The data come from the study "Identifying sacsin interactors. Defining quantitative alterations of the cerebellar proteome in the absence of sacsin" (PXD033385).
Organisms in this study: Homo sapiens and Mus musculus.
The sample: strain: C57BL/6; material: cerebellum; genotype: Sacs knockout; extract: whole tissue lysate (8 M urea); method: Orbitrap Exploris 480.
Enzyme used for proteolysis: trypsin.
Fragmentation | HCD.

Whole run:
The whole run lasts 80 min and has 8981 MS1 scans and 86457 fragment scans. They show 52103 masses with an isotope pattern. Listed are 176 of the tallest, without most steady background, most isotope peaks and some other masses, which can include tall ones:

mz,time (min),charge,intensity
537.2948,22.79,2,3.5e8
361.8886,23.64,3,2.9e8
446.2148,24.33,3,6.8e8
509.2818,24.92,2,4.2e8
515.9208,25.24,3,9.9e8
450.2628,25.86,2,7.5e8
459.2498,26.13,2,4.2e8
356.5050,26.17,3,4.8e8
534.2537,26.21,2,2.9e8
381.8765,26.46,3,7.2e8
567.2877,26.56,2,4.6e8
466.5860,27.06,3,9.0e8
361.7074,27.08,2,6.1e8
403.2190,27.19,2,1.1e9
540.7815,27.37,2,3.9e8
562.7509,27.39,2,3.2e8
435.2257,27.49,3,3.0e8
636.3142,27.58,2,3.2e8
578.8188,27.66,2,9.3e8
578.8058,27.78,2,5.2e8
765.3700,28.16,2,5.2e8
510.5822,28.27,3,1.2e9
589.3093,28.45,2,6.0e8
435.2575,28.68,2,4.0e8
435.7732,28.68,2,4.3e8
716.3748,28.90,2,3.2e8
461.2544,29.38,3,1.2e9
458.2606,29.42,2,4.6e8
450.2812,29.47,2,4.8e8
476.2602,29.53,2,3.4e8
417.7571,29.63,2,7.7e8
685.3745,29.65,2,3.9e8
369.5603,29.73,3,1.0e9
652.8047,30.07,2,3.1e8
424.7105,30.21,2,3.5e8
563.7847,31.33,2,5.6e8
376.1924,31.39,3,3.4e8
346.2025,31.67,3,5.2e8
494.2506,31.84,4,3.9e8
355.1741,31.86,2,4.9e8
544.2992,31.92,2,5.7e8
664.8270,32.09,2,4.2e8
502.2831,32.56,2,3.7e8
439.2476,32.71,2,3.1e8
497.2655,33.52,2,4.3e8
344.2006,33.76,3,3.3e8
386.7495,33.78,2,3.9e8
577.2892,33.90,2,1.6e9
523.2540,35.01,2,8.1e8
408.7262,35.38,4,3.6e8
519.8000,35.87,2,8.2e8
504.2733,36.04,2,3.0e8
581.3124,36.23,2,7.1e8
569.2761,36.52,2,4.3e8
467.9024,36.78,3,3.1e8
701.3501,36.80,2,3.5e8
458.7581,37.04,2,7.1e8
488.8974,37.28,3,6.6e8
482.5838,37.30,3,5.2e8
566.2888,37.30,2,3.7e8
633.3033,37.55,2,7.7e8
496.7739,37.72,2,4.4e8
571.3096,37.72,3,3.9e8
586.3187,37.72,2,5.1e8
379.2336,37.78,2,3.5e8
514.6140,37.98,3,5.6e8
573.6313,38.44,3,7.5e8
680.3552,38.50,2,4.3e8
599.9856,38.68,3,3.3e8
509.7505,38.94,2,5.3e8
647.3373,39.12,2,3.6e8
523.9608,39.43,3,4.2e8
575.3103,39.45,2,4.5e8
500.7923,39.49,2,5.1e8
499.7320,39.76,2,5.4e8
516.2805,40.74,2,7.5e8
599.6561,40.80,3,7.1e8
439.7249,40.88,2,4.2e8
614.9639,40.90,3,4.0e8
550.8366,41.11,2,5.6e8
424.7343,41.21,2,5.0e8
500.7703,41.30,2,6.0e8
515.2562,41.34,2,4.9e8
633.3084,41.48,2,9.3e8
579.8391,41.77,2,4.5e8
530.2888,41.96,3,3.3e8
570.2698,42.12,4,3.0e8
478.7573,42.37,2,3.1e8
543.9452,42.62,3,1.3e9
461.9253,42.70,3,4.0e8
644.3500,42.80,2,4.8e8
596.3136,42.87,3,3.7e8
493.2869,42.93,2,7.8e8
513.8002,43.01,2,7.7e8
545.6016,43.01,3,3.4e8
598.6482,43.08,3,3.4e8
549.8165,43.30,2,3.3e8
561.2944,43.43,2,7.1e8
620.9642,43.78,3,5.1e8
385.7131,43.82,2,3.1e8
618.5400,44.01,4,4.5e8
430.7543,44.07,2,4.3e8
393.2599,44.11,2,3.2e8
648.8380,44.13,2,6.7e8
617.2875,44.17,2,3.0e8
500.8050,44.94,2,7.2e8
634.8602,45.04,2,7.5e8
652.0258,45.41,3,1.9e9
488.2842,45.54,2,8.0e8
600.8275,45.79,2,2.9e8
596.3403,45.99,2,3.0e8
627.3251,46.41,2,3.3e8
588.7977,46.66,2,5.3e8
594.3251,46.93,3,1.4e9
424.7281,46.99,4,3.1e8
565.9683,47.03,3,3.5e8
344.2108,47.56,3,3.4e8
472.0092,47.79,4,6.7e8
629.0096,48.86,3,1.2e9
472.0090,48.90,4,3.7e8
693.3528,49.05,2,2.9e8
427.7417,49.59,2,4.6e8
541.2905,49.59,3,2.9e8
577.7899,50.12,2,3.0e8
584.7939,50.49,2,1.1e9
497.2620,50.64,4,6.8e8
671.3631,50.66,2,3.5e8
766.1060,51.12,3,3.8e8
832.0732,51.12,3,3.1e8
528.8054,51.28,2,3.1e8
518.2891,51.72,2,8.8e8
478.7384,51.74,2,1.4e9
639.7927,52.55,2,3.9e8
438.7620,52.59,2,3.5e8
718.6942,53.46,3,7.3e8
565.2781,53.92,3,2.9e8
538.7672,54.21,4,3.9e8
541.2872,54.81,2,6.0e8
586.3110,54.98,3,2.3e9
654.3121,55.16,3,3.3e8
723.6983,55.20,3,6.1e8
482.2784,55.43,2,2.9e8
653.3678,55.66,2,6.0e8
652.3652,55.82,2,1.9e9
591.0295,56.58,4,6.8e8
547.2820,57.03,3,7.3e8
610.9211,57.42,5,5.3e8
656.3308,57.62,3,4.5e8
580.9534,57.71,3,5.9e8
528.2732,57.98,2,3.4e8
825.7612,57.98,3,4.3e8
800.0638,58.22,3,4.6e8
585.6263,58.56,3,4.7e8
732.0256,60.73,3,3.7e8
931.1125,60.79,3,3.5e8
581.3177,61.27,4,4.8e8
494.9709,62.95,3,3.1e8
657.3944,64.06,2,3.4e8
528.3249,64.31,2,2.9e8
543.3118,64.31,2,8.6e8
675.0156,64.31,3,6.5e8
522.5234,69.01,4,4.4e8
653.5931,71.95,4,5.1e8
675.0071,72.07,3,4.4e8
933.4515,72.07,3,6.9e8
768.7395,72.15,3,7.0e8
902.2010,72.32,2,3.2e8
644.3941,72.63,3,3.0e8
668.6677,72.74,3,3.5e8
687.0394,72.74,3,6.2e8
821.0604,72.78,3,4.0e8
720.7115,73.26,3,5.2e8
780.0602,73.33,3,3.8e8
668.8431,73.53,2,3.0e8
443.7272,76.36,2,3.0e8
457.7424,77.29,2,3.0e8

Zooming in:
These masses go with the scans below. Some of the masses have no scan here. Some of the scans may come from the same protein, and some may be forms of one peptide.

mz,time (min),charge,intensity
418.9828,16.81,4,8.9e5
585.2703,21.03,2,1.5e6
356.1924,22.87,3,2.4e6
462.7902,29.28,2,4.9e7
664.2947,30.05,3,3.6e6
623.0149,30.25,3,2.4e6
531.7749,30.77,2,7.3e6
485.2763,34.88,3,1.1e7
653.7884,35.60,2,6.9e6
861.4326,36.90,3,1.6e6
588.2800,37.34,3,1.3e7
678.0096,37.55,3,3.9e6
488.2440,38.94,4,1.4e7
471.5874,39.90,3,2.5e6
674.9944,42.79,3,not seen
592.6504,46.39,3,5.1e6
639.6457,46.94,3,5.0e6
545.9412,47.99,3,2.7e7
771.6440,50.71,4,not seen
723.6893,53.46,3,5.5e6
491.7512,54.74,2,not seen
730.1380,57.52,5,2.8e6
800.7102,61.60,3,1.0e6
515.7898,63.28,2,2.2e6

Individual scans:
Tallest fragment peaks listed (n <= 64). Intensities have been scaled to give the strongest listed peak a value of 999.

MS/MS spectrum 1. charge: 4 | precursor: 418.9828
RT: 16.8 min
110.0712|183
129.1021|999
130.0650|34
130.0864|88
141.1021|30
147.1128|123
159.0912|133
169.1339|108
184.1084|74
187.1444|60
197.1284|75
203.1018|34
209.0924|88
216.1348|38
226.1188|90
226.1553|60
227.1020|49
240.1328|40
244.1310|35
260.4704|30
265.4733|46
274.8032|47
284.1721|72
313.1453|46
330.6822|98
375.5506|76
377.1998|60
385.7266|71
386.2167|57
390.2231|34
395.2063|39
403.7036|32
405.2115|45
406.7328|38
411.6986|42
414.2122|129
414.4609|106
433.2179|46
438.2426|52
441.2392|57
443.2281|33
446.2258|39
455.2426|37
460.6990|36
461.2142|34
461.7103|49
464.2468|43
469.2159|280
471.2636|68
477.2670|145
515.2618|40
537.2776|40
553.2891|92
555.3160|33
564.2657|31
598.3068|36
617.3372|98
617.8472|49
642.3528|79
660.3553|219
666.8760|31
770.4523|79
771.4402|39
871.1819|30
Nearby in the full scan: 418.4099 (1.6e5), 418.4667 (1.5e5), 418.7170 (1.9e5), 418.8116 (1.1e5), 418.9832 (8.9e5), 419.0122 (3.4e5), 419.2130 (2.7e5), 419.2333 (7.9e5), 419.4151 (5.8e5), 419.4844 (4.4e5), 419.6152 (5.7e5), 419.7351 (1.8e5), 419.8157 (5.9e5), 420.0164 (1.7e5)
Shortlist:
1) DKPVKTESKPSVTEK, 0.99
Interpreted peaks:
y1-H2O: 129.1021
y1-NH3: 130.0864
y1: 147.1128
a2: 216.1348
b2-H2O: 226.1188
b2-NH3: 227.1020
b2: 244.1310
y6(2+): 330.6822
y3: 377.1998
y7-H2O(2+): 385.7266
y7-NH3(2+): 386.2167
y14(4+): 390.2231
y8(2+): 438.2426
int. KTES: 446.2258
y13(3+): 477.2670
y10(2+): 553.2891
int. PVKTE: 555.3160
y11(2+): 617.3372
y6-H2O: 642.3528
y6: 660.3553
y12(2+): 666.8760

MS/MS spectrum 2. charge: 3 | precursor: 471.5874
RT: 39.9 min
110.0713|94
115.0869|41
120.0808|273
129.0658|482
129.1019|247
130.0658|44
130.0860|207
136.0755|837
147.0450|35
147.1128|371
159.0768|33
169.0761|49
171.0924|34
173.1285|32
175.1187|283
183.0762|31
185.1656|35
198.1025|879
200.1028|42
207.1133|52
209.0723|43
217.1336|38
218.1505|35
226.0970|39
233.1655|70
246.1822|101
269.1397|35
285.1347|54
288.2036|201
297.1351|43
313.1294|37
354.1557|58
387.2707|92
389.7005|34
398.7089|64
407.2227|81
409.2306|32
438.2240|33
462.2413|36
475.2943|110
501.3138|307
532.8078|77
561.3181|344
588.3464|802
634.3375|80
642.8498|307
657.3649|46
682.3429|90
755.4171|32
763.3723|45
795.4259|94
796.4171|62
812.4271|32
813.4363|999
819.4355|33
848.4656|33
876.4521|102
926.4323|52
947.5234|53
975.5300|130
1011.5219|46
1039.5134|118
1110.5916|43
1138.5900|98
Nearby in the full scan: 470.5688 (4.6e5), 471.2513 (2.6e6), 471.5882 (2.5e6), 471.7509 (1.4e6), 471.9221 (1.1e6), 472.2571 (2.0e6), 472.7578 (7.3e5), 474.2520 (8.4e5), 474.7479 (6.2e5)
Shortlist:
1) GAYGDGYRLTLVK, 0.99
Interpreted peaks:
b2: 129.0658
y1-H2O: 129.1019
y1-NH3: 130.0860
Y immonium: 136.0755
y1: 147.1128
y2: 246.1822
y8(2+): 475.2943
y9(2+): 532.8078
y10(2+): 561.3181
y11-NH3(2+): 634.3375
y11(2+): 642.8498

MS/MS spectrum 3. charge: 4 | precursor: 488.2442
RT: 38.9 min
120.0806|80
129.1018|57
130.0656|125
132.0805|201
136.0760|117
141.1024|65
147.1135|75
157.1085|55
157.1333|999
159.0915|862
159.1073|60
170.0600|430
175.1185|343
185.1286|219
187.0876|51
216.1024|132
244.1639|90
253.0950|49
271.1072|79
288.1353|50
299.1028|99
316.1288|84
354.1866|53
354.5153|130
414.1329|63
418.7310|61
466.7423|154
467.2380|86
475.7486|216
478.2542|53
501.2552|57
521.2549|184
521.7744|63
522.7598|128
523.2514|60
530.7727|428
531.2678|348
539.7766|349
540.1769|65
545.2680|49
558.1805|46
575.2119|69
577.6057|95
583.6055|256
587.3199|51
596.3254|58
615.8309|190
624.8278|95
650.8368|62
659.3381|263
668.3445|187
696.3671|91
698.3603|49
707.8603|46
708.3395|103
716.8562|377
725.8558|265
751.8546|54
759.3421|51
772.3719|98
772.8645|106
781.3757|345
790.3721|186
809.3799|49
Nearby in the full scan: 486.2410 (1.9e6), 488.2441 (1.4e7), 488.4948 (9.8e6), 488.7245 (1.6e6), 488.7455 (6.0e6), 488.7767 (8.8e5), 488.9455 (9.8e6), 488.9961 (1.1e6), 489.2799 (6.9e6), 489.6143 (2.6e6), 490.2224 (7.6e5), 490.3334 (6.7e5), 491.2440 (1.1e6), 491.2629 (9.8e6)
Shortlist:
1) ALWEDSGIQNAYDRRR, 0.99
Interpreted peaks:
Y immonium: 136.0760
y1-H2O: 157.1085
a2: 157.1333
W immonium: 159.0915
y1: 175.1185
b2: 185.1286
y3(2+): 244.1639
int. WE-CO: 288.1353
int. WE: 316.1288
y6(2+): 418.7310
y7-H2O(2+): 466.7423
y7-NH3(2+): 467.2380
y7(2+): 475.7486
y8-H2O(2+): 530.7727
y8-NH3(2+): 531.2678
y8(2+): 539.7766
y9-H2O(2+): 587.3199
y9(2+): 596.3254
y10-H2O(2+): 615.8309
y10(2+): 624.8278
y11-H2O(2+): 659.3381
y11(2+): 668.3445
y12-H2O(2+): 716.8562
y12(2+): 725.8558
b7: 759.3421
y13-H2O(2+): 781.3757
y13(2+): 790.3721

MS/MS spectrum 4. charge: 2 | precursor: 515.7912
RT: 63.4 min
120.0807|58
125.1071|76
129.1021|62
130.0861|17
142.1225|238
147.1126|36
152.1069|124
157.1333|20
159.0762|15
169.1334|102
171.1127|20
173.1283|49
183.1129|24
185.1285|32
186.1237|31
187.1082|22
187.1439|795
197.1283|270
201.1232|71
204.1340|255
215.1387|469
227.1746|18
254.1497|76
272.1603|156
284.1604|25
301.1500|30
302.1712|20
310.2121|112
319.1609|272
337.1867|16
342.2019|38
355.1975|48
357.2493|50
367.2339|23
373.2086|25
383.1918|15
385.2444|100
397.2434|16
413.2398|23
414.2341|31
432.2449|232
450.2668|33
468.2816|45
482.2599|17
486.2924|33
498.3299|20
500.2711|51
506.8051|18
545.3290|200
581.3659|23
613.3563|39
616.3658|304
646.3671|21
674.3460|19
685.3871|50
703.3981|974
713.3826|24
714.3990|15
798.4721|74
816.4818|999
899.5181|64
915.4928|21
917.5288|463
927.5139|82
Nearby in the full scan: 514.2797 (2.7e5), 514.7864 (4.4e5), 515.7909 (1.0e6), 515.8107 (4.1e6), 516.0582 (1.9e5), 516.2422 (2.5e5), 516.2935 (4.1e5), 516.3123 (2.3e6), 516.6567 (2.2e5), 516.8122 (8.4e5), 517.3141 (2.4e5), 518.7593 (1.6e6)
Shortlist:
1) TVTISPLDGK, 0.90
Interpreted peaks:
y1-H2O: 129.1021
y1-NH3: 130.0861
y1: 147.1126
a2: 173.1283
b2-H2O: 183.1129
y2-H2O: 186.1237
y2-NH3: 187.1082
b2: 201.1232
y2: 204.1340
b3-H2O: 284.1604
y3-H2O: 301.1500
b3: 302.1712
y3: 319.1609
b4-H2O: 397.2434
y4-H2O: 414.2341
y4: 432.2449

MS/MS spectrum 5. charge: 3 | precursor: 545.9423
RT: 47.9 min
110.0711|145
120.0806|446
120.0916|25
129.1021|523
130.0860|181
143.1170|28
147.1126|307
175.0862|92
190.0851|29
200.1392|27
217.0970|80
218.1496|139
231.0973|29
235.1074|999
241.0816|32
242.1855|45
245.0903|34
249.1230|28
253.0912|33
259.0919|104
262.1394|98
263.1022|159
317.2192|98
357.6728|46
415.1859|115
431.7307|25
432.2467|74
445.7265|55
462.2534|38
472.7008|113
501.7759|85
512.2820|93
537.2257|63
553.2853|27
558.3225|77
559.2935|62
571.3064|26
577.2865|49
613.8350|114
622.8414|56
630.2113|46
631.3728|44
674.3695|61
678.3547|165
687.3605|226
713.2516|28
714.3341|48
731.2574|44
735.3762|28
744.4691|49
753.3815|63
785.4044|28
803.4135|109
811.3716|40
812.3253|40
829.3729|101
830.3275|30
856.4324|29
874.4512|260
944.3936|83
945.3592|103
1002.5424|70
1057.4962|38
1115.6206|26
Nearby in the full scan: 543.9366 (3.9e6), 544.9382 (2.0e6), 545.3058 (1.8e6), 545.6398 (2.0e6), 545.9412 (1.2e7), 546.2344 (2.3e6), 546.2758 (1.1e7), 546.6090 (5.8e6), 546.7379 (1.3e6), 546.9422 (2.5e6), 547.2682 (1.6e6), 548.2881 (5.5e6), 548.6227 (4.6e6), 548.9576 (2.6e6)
Shortlist:
1) DFEELKAEEIDVAK, 0.99
Interpreted peaks:
F immonium: 120.0806
y1-H2O: 129.1021
y1-NH3: 130.0860
y1: 147.1126
y2-H2O: 200.1392
y2: 218.1496
int. EE-CO: 231.0973
a2: 235.1074
int. EE-H2O: 241.0816
int. LK: 242.1855
b2-H2O: 245.0903
int. EE: 259.0919
b2: 263.1022
y3: 317.2192
y4: 432.2467
y9(2+): 501.7759
y10(2+): 558.3225
y11-H2O(2+): 613.8350
y11(2+): 622.8414
y6: 674.3695
y12-H2O(2+): 678.3547
y12(2+): 687.3605
y7-H2O: 785.4044
y7: 803.4135
y8-H2O: 856.4324
y8: 874.4512
y9: 1002.5424
y10: 1115.6206

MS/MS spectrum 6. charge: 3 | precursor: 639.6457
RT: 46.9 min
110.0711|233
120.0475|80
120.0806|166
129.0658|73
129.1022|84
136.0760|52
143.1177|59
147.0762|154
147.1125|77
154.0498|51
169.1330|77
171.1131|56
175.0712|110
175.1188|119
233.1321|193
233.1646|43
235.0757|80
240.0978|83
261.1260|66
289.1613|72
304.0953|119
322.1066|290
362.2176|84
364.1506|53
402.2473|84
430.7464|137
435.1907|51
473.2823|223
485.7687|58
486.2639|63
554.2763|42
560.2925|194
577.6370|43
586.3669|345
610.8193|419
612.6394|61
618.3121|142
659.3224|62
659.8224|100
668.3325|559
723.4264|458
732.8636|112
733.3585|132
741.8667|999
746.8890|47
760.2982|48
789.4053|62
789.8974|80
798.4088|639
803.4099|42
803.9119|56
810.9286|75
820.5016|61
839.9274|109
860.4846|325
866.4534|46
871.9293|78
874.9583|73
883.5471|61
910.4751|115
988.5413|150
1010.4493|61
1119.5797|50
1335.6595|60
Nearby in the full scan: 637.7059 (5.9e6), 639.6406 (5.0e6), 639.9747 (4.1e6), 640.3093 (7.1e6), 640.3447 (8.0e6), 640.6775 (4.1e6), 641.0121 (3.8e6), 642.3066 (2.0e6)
Shortlist:
1) SSM(+15.99)LFDTMQHHLALNR, 0.90
Interpreted peaks:
H immonium: 110.0711
F immonium: 120.0806
a2: 147.0762
b2: 175.0712
y1: 175.1188
int. M(+15.99)L-CO: 233.1321
int. SM(+15.99): 235.0757
int. M(+15.99)L: 261.1260
y2: 289.1613
b3-H2O: 304.0953
b3: 322.1066
y6(2+): 362.2176
int. FDT: 364.1506
y3: 402.2473
y7(2+): 430.7464
b4: 435.1907
y4: 473.2823
y8-NH3(2+): 486.2639
y9(2+): 560.2925
y5: 586.3669
y10(2+): 610.8193
parent-CH4SO(3+): 618.3121
y11-H2O(2+): 659.3224
y11-NH3(2+): 659.8224
y11(2+): 668.3325
y6: 723.4264
y12-H2O(2+): 732.8636
y12-NH3(2+): 733.3585
y12(2+): 741.8667
y13-H2O(2+): 789.4053
y13-NH3(2+): 789.8974
y13(2+): 798.4088
y14-CH4SO(2+): 839.9274
y7: 860.4846
y14(2+): 871.9293
y8: 988.5413
y9: 1119.5797
y11: 1335.6595

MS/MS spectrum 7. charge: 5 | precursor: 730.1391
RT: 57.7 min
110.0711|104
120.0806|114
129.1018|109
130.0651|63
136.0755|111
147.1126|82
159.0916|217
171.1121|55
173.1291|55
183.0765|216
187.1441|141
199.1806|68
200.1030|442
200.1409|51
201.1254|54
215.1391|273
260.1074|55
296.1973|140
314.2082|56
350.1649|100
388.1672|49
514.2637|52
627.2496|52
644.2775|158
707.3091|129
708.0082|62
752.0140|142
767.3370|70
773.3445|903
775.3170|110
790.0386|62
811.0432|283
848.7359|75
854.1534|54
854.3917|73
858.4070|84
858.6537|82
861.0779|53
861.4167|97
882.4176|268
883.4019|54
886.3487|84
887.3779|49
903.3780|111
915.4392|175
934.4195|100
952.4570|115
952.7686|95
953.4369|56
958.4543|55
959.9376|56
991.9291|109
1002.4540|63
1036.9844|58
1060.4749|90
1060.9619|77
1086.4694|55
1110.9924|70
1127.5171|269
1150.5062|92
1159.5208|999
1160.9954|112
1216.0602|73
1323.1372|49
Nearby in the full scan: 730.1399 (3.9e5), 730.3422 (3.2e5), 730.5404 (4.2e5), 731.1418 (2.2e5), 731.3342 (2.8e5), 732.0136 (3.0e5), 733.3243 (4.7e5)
Shortlist:
1) AQWGSNMQVTLIPTHDSEVM(+15.99)REWYQETHEK, 0.90
Interpreted peaks:
H immonium: 110.0711
y1-H2O: 129.1018
Y immonium: 136.0755
y1: 147.1126
W immonium: 159.0916
int. VT-CO: 173.1291
b2-NH3: 183.0765
int. TL-CO: 187.1441
b2: 200.1030
int. VT: 201.1254
int. TL: 215.1391
int. MQ: 260.1074
int. VTL-H2O: 296.1973
int. VTL: 314.2082
y4: 514.2637
b6-NH3: 627.2496
b6: 644.2775
y16(3+): 707.3091
y18(3+): 773.3445
b7: 775.3170
y19(3+): 811.0432
y20(3+): 848.7359
y21(3+): 882.4176
b8-NH3: 886.3487
b8: 903.3780
y22(3+): 915.4392
y7: 934.4195
y15-CH4SO(2+): 959.9376
y15(2+): 991.9291
b9: 1002.4540
y16(2+): 1060.4749
b10-NH3: 1086.4694
y17(2+): 1110.9924
y18-CH4SO(2+): 1127.5171
y18-H2O(2+): 1150.5062
y18(2+): 1159.5208
y19(2+): 1216.0602
y21(2+): 1323.1372

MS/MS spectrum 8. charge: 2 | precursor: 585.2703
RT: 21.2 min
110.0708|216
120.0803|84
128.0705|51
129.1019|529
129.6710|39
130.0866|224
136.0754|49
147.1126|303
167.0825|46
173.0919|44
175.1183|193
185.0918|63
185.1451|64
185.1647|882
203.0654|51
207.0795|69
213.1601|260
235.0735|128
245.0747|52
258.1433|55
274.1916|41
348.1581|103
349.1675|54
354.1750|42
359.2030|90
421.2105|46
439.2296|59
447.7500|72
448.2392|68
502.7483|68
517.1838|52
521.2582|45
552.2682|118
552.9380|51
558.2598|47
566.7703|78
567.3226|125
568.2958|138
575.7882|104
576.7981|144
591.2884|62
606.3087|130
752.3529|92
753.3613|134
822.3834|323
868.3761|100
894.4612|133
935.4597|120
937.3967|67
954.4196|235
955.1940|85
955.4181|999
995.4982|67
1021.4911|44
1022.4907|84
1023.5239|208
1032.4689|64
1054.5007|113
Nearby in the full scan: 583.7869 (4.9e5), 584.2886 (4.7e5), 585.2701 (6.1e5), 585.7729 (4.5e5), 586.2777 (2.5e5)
Shortlist:
1) M(+15.99)SISEGTVSDK, 0.99
Interpreted peaks:
y1-H2O: 129.1019
y1-NH3: 130.0866
y1: 147.1126
a2: 207.0795
b2: 235.0735
int. GTV: 258.1433
b3: 348.1581
y3: 349.1675
y4: 448.2392
y10-H2O(2+): 502.7483
y6: 606.3087
y8: 822.3834
y9: 935.4597
y10: 1022.4907

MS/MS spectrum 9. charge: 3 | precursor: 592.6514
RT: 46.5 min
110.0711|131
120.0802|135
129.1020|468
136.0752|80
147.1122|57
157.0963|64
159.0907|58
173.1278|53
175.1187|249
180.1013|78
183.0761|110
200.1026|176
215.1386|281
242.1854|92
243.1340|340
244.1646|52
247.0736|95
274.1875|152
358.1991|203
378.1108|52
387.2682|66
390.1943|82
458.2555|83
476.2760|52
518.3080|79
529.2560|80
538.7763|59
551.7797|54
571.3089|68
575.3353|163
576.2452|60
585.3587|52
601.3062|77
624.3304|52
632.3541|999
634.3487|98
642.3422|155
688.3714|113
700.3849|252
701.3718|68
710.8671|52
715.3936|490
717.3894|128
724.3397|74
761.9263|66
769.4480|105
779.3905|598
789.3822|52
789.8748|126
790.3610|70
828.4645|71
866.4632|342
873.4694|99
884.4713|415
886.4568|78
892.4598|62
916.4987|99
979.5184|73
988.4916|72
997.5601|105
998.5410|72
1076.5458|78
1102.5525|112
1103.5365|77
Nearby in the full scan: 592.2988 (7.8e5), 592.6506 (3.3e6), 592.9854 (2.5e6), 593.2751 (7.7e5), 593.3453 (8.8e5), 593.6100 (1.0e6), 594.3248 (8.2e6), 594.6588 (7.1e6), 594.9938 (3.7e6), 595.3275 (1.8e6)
Shortlist:
1) LEIKTDPSIM(+15.99)GGMIVR, 0.99
Interpreted peaks:
y1: 175.1187
a2: 215.1386
int. IK: 242.1854
b2: 243.1340
y2: 274.1875
y7-CH4SO(2+): 358.1991
y3: 387.2682
y7(2+): 390.1943
y4: 518.3080
y10(2+): 538.7763
y5: 575.3353
b5: 585.3587
b11(2+): 601.3062
y6: 632.3541
b6: 700.3849
y13(2+): 710.8671
y7-CH4SO: 715.3936
y7: 779.3905
b8-H2O: 866.4632
b8: 884.4713
y8: 892.4598
y9: 979.5184
b9: 997.5601
y10: 1076.5458

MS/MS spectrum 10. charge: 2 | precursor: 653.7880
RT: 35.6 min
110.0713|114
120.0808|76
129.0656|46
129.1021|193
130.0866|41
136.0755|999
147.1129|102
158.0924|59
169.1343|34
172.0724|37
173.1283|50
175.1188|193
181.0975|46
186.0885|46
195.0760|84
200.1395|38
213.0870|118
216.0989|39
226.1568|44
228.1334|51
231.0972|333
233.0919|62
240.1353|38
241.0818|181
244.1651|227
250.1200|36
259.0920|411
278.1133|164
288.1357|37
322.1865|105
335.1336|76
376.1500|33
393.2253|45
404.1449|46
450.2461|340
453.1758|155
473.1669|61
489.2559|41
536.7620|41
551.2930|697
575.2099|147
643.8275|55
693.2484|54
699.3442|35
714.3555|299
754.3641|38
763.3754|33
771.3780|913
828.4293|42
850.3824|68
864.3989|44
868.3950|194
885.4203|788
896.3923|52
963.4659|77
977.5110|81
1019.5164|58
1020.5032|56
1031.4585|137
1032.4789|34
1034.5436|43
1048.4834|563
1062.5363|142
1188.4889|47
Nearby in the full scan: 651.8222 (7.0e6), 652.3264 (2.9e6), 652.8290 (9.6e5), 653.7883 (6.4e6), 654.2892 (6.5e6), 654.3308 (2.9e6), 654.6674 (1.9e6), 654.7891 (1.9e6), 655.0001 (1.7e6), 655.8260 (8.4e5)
Shortlist:
1) EEYNGYTGAFR, 0.99
Interpreted peaks:
F immonium: 120.0808
int. GA: 129.0656
Y immonium: 136.0755
y1-NH3: 158.0924
int. NG: 172.0724
y1: 175.1188
a2: 231.0972
b2-H2O: 241.0818
int. YN-CO: 250.1200
b2: 259.0920
int. YN: 278.1133
y2: 322.1865
int. YNG: 335.1336
y3: 393.2253
b3-H2O: 404.1449
y4: 450.2461
y5: 551.2930
b5-H2O: 575.2099
y6: 714.3555
y7: 771.3780
y8-NH3: 868.3950
y8: 885.4203
y9-NH3: 1031.4585
y9: 1048.4834

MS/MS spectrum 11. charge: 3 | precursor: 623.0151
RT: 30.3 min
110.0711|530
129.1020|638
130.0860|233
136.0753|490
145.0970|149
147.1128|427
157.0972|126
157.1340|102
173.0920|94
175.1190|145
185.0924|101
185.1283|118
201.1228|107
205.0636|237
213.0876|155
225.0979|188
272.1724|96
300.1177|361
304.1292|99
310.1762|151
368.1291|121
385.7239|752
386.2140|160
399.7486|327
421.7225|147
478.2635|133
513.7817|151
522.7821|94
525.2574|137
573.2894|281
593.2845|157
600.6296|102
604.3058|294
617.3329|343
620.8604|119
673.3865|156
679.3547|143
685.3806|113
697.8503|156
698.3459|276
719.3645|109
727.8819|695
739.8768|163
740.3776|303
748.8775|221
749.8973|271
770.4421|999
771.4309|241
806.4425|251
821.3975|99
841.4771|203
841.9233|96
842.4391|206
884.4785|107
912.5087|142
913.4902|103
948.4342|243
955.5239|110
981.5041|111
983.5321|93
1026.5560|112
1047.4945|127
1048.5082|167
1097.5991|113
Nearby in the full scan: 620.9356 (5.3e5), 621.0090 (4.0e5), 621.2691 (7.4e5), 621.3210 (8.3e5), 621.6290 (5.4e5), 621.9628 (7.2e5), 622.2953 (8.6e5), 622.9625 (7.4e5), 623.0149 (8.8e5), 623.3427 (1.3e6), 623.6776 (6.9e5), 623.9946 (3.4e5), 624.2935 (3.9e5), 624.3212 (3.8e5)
Shortlist:
1) KKVDNADLAAAPGLEQVK, 0.90
Interpreted peaks:
b2(2+): 129.1020
y1-NH3: 130.0860
y1: 147.1128
y7(2+): 385.7239
b9(2+): 478.2635
b10(2+): 513.7817
parent-NH3(3+): 617.3329
y6: 673.3865
y7: 770.4421
y8: 841.4771
b8: 884.4785
y9: 912.5087
b9: 955.5239
b10: 1026.5560
b11: 1097.5991

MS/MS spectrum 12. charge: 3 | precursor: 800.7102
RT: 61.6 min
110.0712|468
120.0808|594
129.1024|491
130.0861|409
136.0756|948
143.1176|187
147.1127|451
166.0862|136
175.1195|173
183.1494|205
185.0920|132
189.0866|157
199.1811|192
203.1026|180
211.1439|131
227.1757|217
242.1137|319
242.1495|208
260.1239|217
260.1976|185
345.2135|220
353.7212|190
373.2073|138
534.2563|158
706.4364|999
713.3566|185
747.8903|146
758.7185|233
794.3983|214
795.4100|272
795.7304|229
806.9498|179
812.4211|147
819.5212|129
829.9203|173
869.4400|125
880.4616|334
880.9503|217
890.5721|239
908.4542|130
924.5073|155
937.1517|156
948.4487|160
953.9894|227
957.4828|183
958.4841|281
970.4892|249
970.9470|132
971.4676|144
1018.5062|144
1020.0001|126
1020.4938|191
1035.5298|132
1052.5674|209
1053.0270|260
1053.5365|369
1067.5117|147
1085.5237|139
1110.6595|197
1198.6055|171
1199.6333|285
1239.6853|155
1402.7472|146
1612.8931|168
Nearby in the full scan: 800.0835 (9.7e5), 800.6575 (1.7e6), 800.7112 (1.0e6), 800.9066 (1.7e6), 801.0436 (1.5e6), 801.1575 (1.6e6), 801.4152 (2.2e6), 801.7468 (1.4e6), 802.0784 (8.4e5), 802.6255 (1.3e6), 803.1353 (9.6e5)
Shortlist:
1) TTC(+57.02)EFTGDILRTPVSEDMLGR as its M+2 isotope, 0.70
2) none of these, 0.30
Interpreted peaks:
F immonium: 120.0808
y1: 175.1195
b2-H2O: 185.0920
b2: 203.1026
y15(2+): 829.9203
y16(2+): 880.4616
y17(2+): 953.9894
y18(2+): 1018.5062

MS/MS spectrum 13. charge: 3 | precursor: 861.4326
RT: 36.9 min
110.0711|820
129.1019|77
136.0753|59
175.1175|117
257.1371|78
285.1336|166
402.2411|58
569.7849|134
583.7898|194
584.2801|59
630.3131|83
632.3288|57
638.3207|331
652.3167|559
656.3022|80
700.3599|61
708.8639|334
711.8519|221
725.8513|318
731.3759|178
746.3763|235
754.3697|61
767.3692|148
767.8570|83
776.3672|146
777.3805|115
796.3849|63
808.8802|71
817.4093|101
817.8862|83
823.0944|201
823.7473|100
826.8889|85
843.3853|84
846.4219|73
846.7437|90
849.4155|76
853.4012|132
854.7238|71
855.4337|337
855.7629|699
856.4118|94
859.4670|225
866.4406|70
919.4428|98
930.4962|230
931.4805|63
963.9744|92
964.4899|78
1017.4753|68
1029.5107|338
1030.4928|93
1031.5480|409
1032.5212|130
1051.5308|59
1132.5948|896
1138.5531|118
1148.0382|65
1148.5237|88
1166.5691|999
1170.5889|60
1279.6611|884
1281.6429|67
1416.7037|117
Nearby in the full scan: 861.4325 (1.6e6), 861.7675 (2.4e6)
Shortlist:
1) DQQQRPLYHHFTTAINTENIR, 0.99
Interpreted peaks:
H immonium: 110.0711
Y immonium: 136.0753
y1: 175.1175
int. HF-CO: 257.1371
int. HF: 285.1336
y3: 402.2411
b9(2+): 583.7898
y5: 632.3288
b10(2+): 652.3167
b5: 656.3022
y12-NH3(2+): 700.3599
y12(2+): 708.8639
b11(2+): 725.8513
y6: 746.3763
b12-H2O(2+): 767.3692
b12-NH3(2+): 767.8570
b12(2+): 776.3672
y13(2+): 777.3805
b13-H2O(2+): 817.8862
b13(2+): 826.8889
b7-NH3: 849.4155
b14-H2O(2+): 853.4012
parent-H2O(3+): 855.4337
parent-NH3(3+): 855.7629
y7: 859.4670
b7: 866.4406
y8: 930.4962
b8: 1029.5107
y9: 1031.5480
y10: 1132.5948
b19(2+): 1148.0382
b9: 1166.5691
y11: 1279.6611
y12: 1416.7037

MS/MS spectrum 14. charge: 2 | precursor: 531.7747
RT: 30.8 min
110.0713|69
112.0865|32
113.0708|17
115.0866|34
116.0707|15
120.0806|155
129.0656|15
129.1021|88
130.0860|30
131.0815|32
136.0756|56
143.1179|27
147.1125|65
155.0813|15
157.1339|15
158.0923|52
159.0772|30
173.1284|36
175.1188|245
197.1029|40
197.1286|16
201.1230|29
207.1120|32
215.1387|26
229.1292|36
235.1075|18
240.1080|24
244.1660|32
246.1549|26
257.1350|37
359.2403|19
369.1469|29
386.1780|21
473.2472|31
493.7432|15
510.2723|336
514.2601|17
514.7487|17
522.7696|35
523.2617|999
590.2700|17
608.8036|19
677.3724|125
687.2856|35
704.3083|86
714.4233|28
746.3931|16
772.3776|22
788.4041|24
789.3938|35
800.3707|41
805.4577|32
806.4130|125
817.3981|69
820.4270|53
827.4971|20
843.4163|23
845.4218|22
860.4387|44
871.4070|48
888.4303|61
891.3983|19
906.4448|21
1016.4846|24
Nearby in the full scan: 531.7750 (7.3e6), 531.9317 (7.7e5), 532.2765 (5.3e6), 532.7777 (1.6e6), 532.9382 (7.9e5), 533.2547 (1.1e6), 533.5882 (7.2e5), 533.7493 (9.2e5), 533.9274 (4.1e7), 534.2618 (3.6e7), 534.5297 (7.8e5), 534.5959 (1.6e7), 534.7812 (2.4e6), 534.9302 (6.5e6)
Shortlist:
1) (+43.01)-GREFGNLAR, 0.80
2) none of these, 0.20
Interpreted peaks:
R-NH3 immonium: 112.0865
F immonium: 120.0806
y1-NH3: 158.0923
y1: 175.1188
y2-NH3: 229.1292
b2-NH3: 240.1080
y2: 246.1549
b2: 257.1350
y3: 359.2403
b3-NH3: 369.1469
b3: 386.1780
y8-NH3(2+): 473.2472
parent-H2O(2+): 522.7696
parent-NH3(2+): 523.2617
b5: 590.2700
y6: 677.3724
b6-NH3: 687.2856
b6: 704.3083
y7-H2O: 788.4041
y7-NH3: 789.3938
b7-NH3: 800.3707
y7: 806.4130
b7: 817.3981
a8: 860.4387
b8-NH3: 871.4070
b8: 888.4303

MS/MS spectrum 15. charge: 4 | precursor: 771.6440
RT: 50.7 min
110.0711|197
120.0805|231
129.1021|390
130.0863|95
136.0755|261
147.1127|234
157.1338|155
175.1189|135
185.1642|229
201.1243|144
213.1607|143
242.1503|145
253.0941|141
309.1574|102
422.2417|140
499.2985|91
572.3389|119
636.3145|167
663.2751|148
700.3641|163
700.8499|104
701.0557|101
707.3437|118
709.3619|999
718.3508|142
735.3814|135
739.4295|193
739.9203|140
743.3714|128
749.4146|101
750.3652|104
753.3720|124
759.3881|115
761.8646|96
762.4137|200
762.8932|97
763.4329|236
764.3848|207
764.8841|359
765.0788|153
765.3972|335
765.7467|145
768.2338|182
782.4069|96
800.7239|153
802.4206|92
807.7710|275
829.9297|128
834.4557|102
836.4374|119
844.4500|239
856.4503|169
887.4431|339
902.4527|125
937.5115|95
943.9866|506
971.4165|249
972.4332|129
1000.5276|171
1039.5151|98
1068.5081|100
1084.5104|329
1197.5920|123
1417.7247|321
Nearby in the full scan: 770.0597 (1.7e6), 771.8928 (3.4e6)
Shortlist:
1) GAGEGYQPPNIILDIQPGGNHVIEDSHKK, 0.90
Interpreted peaks:
H immonium: 110.0711
y1-H2O: 129.1021
y1-NH3: 130.0863
Y immonium: 136.0755
y1: 147.1127
int. VI-CO: 185.1642
int. VI: 213.1607
int. IQ: 242.1503
int. PPN: 309.1574
int. PPNI: 422.2417
y4: 499.2985
b7: 663.2751
y13-H2O(2+): 700.3641
y13-NH3(2+): 700.8499
y13(2+): 709.3619
y6: 743.3714
y14-H2O(2+): 764.3848
y14-NH3(2+): 764.8841
y22(3+): 807.7710
y15(2+): 829.9297
y7: 856.4503
y16(2+): 887.4431
y8-H2O: 937.5115
y17(2+): 943.9866
b10: 971.4165
y18(2+): 1000.5276
b11: 1084.5104
b12: 1197.5920
y13: 1417.7247

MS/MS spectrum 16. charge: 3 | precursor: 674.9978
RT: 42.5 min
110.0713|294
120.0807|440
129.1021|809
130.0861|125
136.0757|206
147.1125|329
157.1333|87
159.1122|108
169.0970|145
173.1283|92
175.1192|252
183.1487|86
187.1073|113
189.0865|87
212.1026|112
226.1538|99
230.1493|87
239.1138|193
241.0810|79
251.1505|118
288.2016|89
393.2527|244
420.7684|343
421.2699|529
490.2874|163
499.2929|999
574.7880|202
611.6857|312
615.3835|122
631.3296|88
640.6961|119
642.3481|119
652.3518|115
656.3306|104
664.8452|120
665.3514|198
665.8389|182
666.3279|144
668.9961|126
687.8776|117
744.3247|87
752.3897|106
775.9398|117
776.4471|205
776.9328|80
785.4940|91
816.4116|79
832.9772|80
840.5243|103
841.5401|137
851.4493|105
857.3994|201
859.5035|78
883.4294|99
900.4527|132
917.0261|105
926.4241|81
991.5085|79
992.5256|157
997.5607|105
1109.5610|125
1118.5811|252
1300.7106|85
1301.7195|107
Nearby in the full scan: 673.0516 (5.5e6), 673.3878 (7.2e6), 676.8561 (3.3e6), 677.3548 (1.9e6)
Shortlist:
1) QEDFELLC(+47.98)PDGTRKPVK, 0.90
Interpreted peaks:
F immonium: 120.0807
y1-H2O: 129.1021
y1-NH3: 130.0861
y1: 147.1125
b2-NH3: 241.0810
y7(2+): 393.2527
y9-H2O(2+): 490.2874
y9(2+): 499.2929
y10(2+): 574.7880
y11(2+): 631.3296
parent-H2O(3+): 668.9961
y12(2+): 687.8776
b6-H2O: 744.3247
y13(2+): 752.3897
y7: 785.4940
b7-H2O: 857.3994
y15(2+): 883.4294
y9: 997.5607

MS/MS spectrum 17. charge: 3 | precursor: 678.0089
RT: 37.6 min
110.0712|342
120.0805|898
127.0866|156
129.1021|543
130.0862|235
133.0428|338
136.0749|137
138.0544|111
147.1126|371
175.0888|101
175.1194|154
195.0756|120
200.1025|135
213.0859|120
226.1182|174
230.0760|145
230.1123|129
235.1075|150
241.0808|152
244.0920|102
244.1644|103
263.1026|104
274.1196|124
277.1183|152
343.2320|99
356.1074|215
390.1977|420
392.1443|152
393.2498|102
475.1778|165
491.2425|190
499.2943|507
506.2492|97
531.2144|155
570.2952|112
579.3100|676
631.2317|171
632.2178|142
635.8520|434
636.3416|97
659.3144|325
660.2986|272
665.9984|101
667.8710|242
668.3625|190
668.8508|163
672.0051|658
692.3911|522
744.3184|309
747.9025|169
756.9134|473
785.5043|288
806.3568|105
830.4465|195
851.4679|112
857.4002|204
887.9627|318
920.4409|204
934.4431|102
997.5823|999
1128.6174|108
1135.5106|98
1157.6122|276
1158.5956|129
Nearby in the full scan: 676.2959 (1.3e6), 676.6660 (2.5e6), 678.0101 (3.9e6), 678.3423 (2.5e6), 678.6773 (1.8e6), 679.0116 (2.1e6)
Compared with scan 16, this peptide measures about 9.03 Da heavier. The peaks in common include scan 16's y1, y7, y7(2+), y9 and y9(2+). Shifted by that mass, divided by the ion's charge: scan 16's y10(2+) to 579.3100, y11(2+) to 635.8520, y12(2+) to 692.3911, y13(2+) to 756.9134, y15(2+) to 887.9627.
Shortlist:
1) QEDFELLC(+57.02)PDGTRKPVK, 0.99
Interpreted peaks:
F immonium: 120.0805
y1-H2O: 129.1021
y1-NH3: 130.0862
C(cam) immonium: 133.0428
y1: 147.1126
int. PD: 213.0859
a2: 230.1123
int. DF-CO: 235.1075
b2-NH3: 241.0808
int. DF: 263.1026
int. FE: 277.1183
y3: 343.2320
b3-NH3: 356.1074
int. EDF: 392.1443
y7(2+): 393.2498
y9(2+): 499.2943
y10(2+): 579.3100
b5-H2O: 631.2317
b5-NH3: 632.2178
y11(2+): 635.8520
parent-H2O(3+): 672.0051
y12(2+): 692.3911
b6-H2O: 744.3184
y13-H2O(2+): 747.9025
y13(2+): 756.9134
y7: 785.5043
y14(2+): 830.4465
b7-H2O: 857.4002
y15(2+): 887.9627
b16-H2O(2+): 934.4431
y9: 997.5823
y10: 1157.6122

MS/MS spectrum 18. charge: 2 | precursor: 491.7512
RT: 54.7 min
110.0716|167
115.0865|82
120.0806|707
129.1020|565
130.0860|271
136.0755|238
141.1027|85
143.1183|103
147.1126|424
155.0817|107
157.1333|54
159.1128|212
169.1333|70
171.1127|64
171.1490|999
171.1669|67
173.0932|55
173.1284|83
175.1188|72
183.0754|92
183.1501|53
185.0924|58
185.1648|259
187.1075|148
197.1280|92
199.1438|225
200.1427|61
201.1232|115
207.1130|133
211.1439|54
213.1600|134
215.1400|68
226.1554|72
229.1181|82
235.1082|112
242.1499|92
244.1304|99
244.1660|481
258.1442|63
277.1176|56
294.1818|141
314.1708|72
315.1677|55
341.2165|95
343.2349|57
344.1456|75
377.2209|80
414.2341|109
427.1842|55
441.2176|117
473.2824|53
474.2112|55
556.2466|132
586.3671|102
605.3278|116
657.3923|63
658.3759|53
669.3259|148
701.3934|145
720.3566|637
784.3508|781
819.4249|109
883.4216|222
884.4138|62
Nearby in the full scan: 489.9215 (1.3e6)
Shortlist:
1) VVDLDM(+15.99)FK, 0.99
Interpreted peaks:
F immonium: 120.0806
y1-H2O: 129.1020
y1-NH3: 130.0860
y1: 147.1126
a2: 171.1490
b2: 199.1438
int. DL-CO: 201.1232
int. DL: 229.1181
y2: 294.1818
b3: 314.1708
int. DLD: 344.1456
y3-CH4SO: 377.2209
y3: 441.2176
y4: 556.2466
y5-CH4SO: 605.3278
y5: 669.3259
y6-CH4SO: 720.3566
y6: 784.3508
y7-CH4SO: 819.4249
y7: 883.4216

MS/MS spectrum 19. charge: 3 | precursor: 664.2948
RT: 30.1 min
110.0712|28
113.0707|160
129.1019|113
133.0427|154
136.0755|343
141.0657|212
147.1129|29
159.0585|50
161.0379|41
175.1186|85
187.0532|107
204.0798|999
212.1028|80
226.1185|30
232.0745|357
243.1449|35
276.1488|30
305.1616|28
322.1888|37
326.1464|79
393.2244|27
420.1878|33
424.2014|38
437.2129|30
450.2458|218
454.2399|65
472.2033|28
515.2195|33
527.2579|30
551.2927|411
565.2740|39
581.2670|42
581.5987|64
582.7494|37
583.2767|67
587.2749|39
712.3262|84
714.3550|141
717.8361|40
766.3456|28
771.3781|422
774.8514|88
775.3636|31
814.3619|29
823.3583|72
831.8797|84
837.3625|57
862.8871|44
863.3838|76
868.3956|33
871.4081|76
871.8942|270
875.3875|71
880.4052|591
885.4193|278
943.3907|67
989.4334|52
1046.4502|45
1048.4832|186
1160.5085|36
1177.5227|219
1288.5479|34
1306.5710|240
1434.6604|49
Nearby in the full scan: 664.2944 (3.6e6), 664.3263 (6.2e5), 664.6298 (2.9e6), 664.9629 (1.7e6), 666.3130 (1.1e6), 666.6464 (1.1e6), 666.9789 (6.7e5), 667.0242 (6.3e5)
Against scan 10, the neutral mass is about 684.30 Da heavier. Recurring here: that scan's y2, y3, y4, y5, y6, y7, y8 and y9. Moved by the same mass: that scan's b2 to 943.3907 (b8 here).
Shortlist:
1) C(+57.02)APNNKEEYNGYTGAFR, 0.99
Interpreted peaks:
a1: 133.0427
Y immonium: 136.0755
y1: 175.1186
a2: 204.0798
int. PN: 212.1028
b2: 232.0745
int. NK: 243.1449
y5(2+): 276.1488
y2-NH3: 305.1616
y2: 322.1888
int. PNN: 326.1464
y3: 393.2244
y4: 450.2458
int. PNNK: 454.2399
b8(2+): 472.2033
y5: 551.2927
y15(3+): 587.2749
int. PNNKEE: 712.3262
y6: 714.3550
y12(2+): 717.8361
y13-NH3(2+): 766.3456
y7: 771.3781
y13(2+): 774.8514
y14-NH3(2+): 823.3583
y14(2+): 831.8797
y8-NH3: 868.3956
y15-H2O(2+): 871.4081
y15-NH3(2+): 871.8942
y15(2+): 880.4052
y8: 885.4193
b8: 943.3907
y9: 1048.4832
y10-NH3: 1160.5085
y10: 1177.5227
y11-H2O: 1288.5479
y11: 1306.5710
y12: 1434.6604

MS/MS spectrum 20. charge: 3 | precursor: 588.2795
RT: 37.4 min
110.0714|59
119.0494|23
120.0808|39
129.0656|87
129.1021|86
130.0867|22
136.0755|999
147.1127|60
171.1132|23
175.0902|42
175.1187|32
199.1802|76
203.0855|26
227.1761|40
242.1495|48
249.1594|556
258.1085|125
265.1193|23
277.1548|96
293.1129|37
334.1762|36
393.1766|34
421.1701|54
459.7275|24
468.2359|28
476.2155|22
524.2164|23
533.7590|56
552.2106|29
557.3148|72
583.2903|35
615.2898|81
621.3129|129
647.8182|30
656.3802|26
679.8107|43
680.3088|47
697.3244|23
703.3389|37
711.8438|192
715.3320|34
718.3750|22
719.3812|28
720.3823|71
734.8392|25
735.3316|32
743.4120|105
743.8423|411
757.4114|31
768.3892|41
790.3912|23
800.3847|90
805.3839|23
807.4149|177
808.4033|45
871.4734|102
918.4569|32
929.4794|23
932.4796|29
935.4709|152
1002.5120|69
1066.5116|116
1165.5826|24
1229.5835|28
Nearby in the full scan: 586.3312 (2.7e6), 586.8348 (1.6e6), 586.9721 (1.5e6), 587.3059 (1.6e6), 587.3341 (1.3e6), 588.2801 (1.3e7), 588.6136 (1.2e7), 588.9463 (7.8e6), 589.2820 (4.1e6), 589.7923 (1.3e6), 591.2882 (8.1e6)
Shortlist:
1) YLGAEYMQSVGNM(+15.99)RK, 0.99
Interpreted peaks:
int. GA: 129.0656
y1-H2O: 129.1021
y1-NH3: 130.0867
Y immonium: 136.0755
y1: 147.1127
int. LG: 171.1132
int. LGA: 242.1495
a2: 249.1594
int. GAE: 258.1085
int. EY-CO: 265.1193
b2: 277.1548
int. EY: 293.1129
b3: 334.1762
int. GAEY: 421.1701
y8-NH3(2+): 459.7275
y8(2+): 468.2359
y9(2+): 533.7590
int. EYMQ: 552.2106
y5-CH4SO: 557.3148
y10-CH4SO(2+): 583.2903
y10(2+): 615.2898
y5: 621.3129
y11-CH4SO(2+): 647.8182
y6-CH4SO: 656.3802
y11(2+): 679.8107
y11(2+) 13C: 680.3088
b6: 697.3244
y13-CH4SO(2+): 711.8438
y12(2+): 715.3320
y6: 720.3823
y13-H2O(2+): 734.8392
y13-NH3(2+): 735.3316
y7-CH4SO: 743.4120
y13(2+): 743.8423
y14-CH4SO(2+): 768.3892
y7-NH3: 790.3912
y14(2+): 800.3847
y7: 807.4149
y8-CH4SO: 871.4734
y8: 935.4709
y9-CH4SO: 1002.5120
y9: 1066.5116
y10-CH4SO: 1165.5826
y10: 1229.5835

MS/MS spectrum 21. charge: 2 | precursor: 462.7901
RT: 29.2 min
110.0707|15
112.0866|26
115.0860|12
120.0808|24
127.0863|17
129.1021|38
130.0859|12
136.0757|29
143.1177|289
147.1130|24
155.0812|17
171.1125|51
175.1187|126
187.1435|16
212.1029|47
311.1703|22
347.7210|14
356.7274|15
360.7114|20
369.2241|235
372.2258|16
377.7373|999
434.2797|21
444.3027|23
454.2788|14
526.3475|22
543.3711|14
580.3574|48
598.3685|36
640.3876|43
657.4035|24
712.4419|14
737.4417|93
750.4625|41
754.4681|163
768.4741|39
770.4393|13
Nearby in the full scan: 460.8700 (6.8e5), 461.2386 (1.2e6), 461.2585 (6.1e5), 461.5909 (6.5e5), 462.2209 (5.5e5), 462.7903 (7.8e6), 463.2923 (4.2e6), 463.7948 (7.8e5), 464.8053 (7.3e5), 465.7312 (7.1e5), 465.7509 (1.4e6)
Shortlist:
1) GIPNVLRR, 0.99
Interpreted peaks:
R-NH3 immonium: 112.0866
a2: 143.1177
b2: 171.1125
y1: 175.1187
int. PN: 212.1029
int. PNV: 311.1703
y6-NH3(2+): 369.2241
y6(2+): 377.7373
y7(2+): 434.2797
y3: 444.3027
parent-NH3(2+): 454.2788
y4-NH3: 526.3475
y4: 543.3711
int. PNVLR: 580.3574
y5-NH3: 640.3876
y6-NH3: 737.4417
b7: 750.4625
y6: 754.4681

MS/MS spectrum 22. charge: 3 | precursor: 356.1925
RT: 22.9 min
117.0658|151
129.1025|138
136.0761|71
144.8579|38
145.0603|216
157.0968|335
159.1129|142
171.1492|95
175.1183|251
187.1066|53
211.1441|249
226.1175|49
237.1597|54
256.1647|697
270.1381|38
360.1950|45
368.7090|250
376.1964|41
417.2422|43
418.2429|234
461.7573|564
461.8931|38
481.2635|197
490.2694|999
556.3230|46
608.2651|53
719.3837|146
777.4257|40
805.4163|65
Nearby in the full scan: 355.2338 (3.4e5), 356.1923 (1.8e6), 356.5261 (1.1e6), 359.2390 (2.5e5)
Shortlist:
1) SGSVYRLER, 0.99
Interpreted peaks:
a2: 117.0658
Y immonium: 136.0761
b2: 145.0603
int. SV-CO: 159.1129
y1: 175.1183
int. SV: 187.1066
y5-NH3(2+): 360.1950
y5(2+): 368.7090
y3: 417.2422
y6(2+): 418.2429
y7(2+): 461.7573
y8-H2O(2+): 481.2635
y8(2+): 490.2694
y4-NH3: 556.3230
y5-NH3: 719.3837

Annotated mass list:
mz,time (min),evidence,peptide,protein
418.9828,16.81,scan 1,DKPVKTESKPSVTEK,Map1b
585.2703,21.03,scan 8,M(+15.99)SISEGTVSDK,Map1b
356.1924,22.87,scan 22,SGSVYRLER,Lrp1
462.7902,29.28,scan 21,GIPNVLRR,Uqcrq
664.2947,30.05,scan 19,C(+57.02)APNNKEEYNGYTGAFR,Tf
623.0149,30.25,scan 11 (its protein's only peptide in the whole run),KKVDNADLAAAPGLEQVK,Custos (rests on one peptide)
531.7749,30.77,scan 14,(+43.01)-GREFGNLAR (uncertain),"Uqcrq, if the peptide is right"
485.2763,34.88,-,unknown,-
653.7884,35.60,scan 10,EEYNGYTGAFR,Tf
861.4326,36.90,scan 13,DQQQRPLYHHFTTAINTENIR,Gna13
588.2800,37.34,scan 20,YLGAEYMQSVGNM(+15.99)RK,Tf
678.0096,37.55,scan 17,QEDFELLC(+57.02)PDGTRKPVK,Tf
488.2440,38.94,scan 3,ALWEDSGIQNAYDRRR,Gna13
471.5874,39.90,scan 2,GAYGDGYRLTLVK,Abca2
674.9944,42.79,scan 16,QEDFELLC(+47.98)PDGTRKPVK,Tf
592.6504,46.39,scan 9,LEIKTDPSIM(+15.99)GGMIVR,Atp5po
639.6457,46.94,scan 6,SSM(+15.99)LFDTMQHHLALNR,Map1b
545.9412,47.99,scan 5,DFEELKAEEIDVAK,Map1b
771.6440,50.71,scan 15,GAGEGYQPPNIILDIQPGGNHVIEDSHKK,Prepl
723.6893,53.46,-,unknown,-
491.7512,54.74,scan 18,VVDLDM(+15.99)FK,Prepl
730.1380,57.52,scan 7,AQWGSNMQVTLIPTHDSEVM(+15.99)REWYQETHEK,Map1b
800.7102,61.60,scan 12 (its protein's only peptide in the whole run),TTC(+57.02)EFTGDILRTPVSEDMLGR as its M+2 isotope (uncertain),"Atp6v1b1, if the peptide is right (rests on one peptide)"
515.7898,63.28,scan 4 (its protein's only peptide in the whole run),TVTISPLDGK,Dntt (rests on one peptide)

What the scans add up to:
- Scans 1, 5, 6, 7 and 8: 5 peptides of Microtubule-associated protein 1B (Map1b, P14873). These scans cover residues 591-605, 836-849, 1515-1525, 1830-1845 and 2406-2435 of its 2464 residues.
- Scans 3 and 13: 2 peptides of Guanine nucleotide-binding protein subunit alpha-13 (Gna13, P27601). These scans cover residues 151-166 and 336-356 of its 377 residues.
- Scans 10, 16, 17, 19 and 20: 4 peptides of Serotransferrin (Tf, Q921I1). These scans cover residues 526-542, 576-592 and 668-682 of its 697 residues.
- Scans 15 and 18: 2 peptides of Prolyl endopeptidase-like (Prepl, Q8C167). These scans cover residues 347-354 and 668-696 of its 725 residues.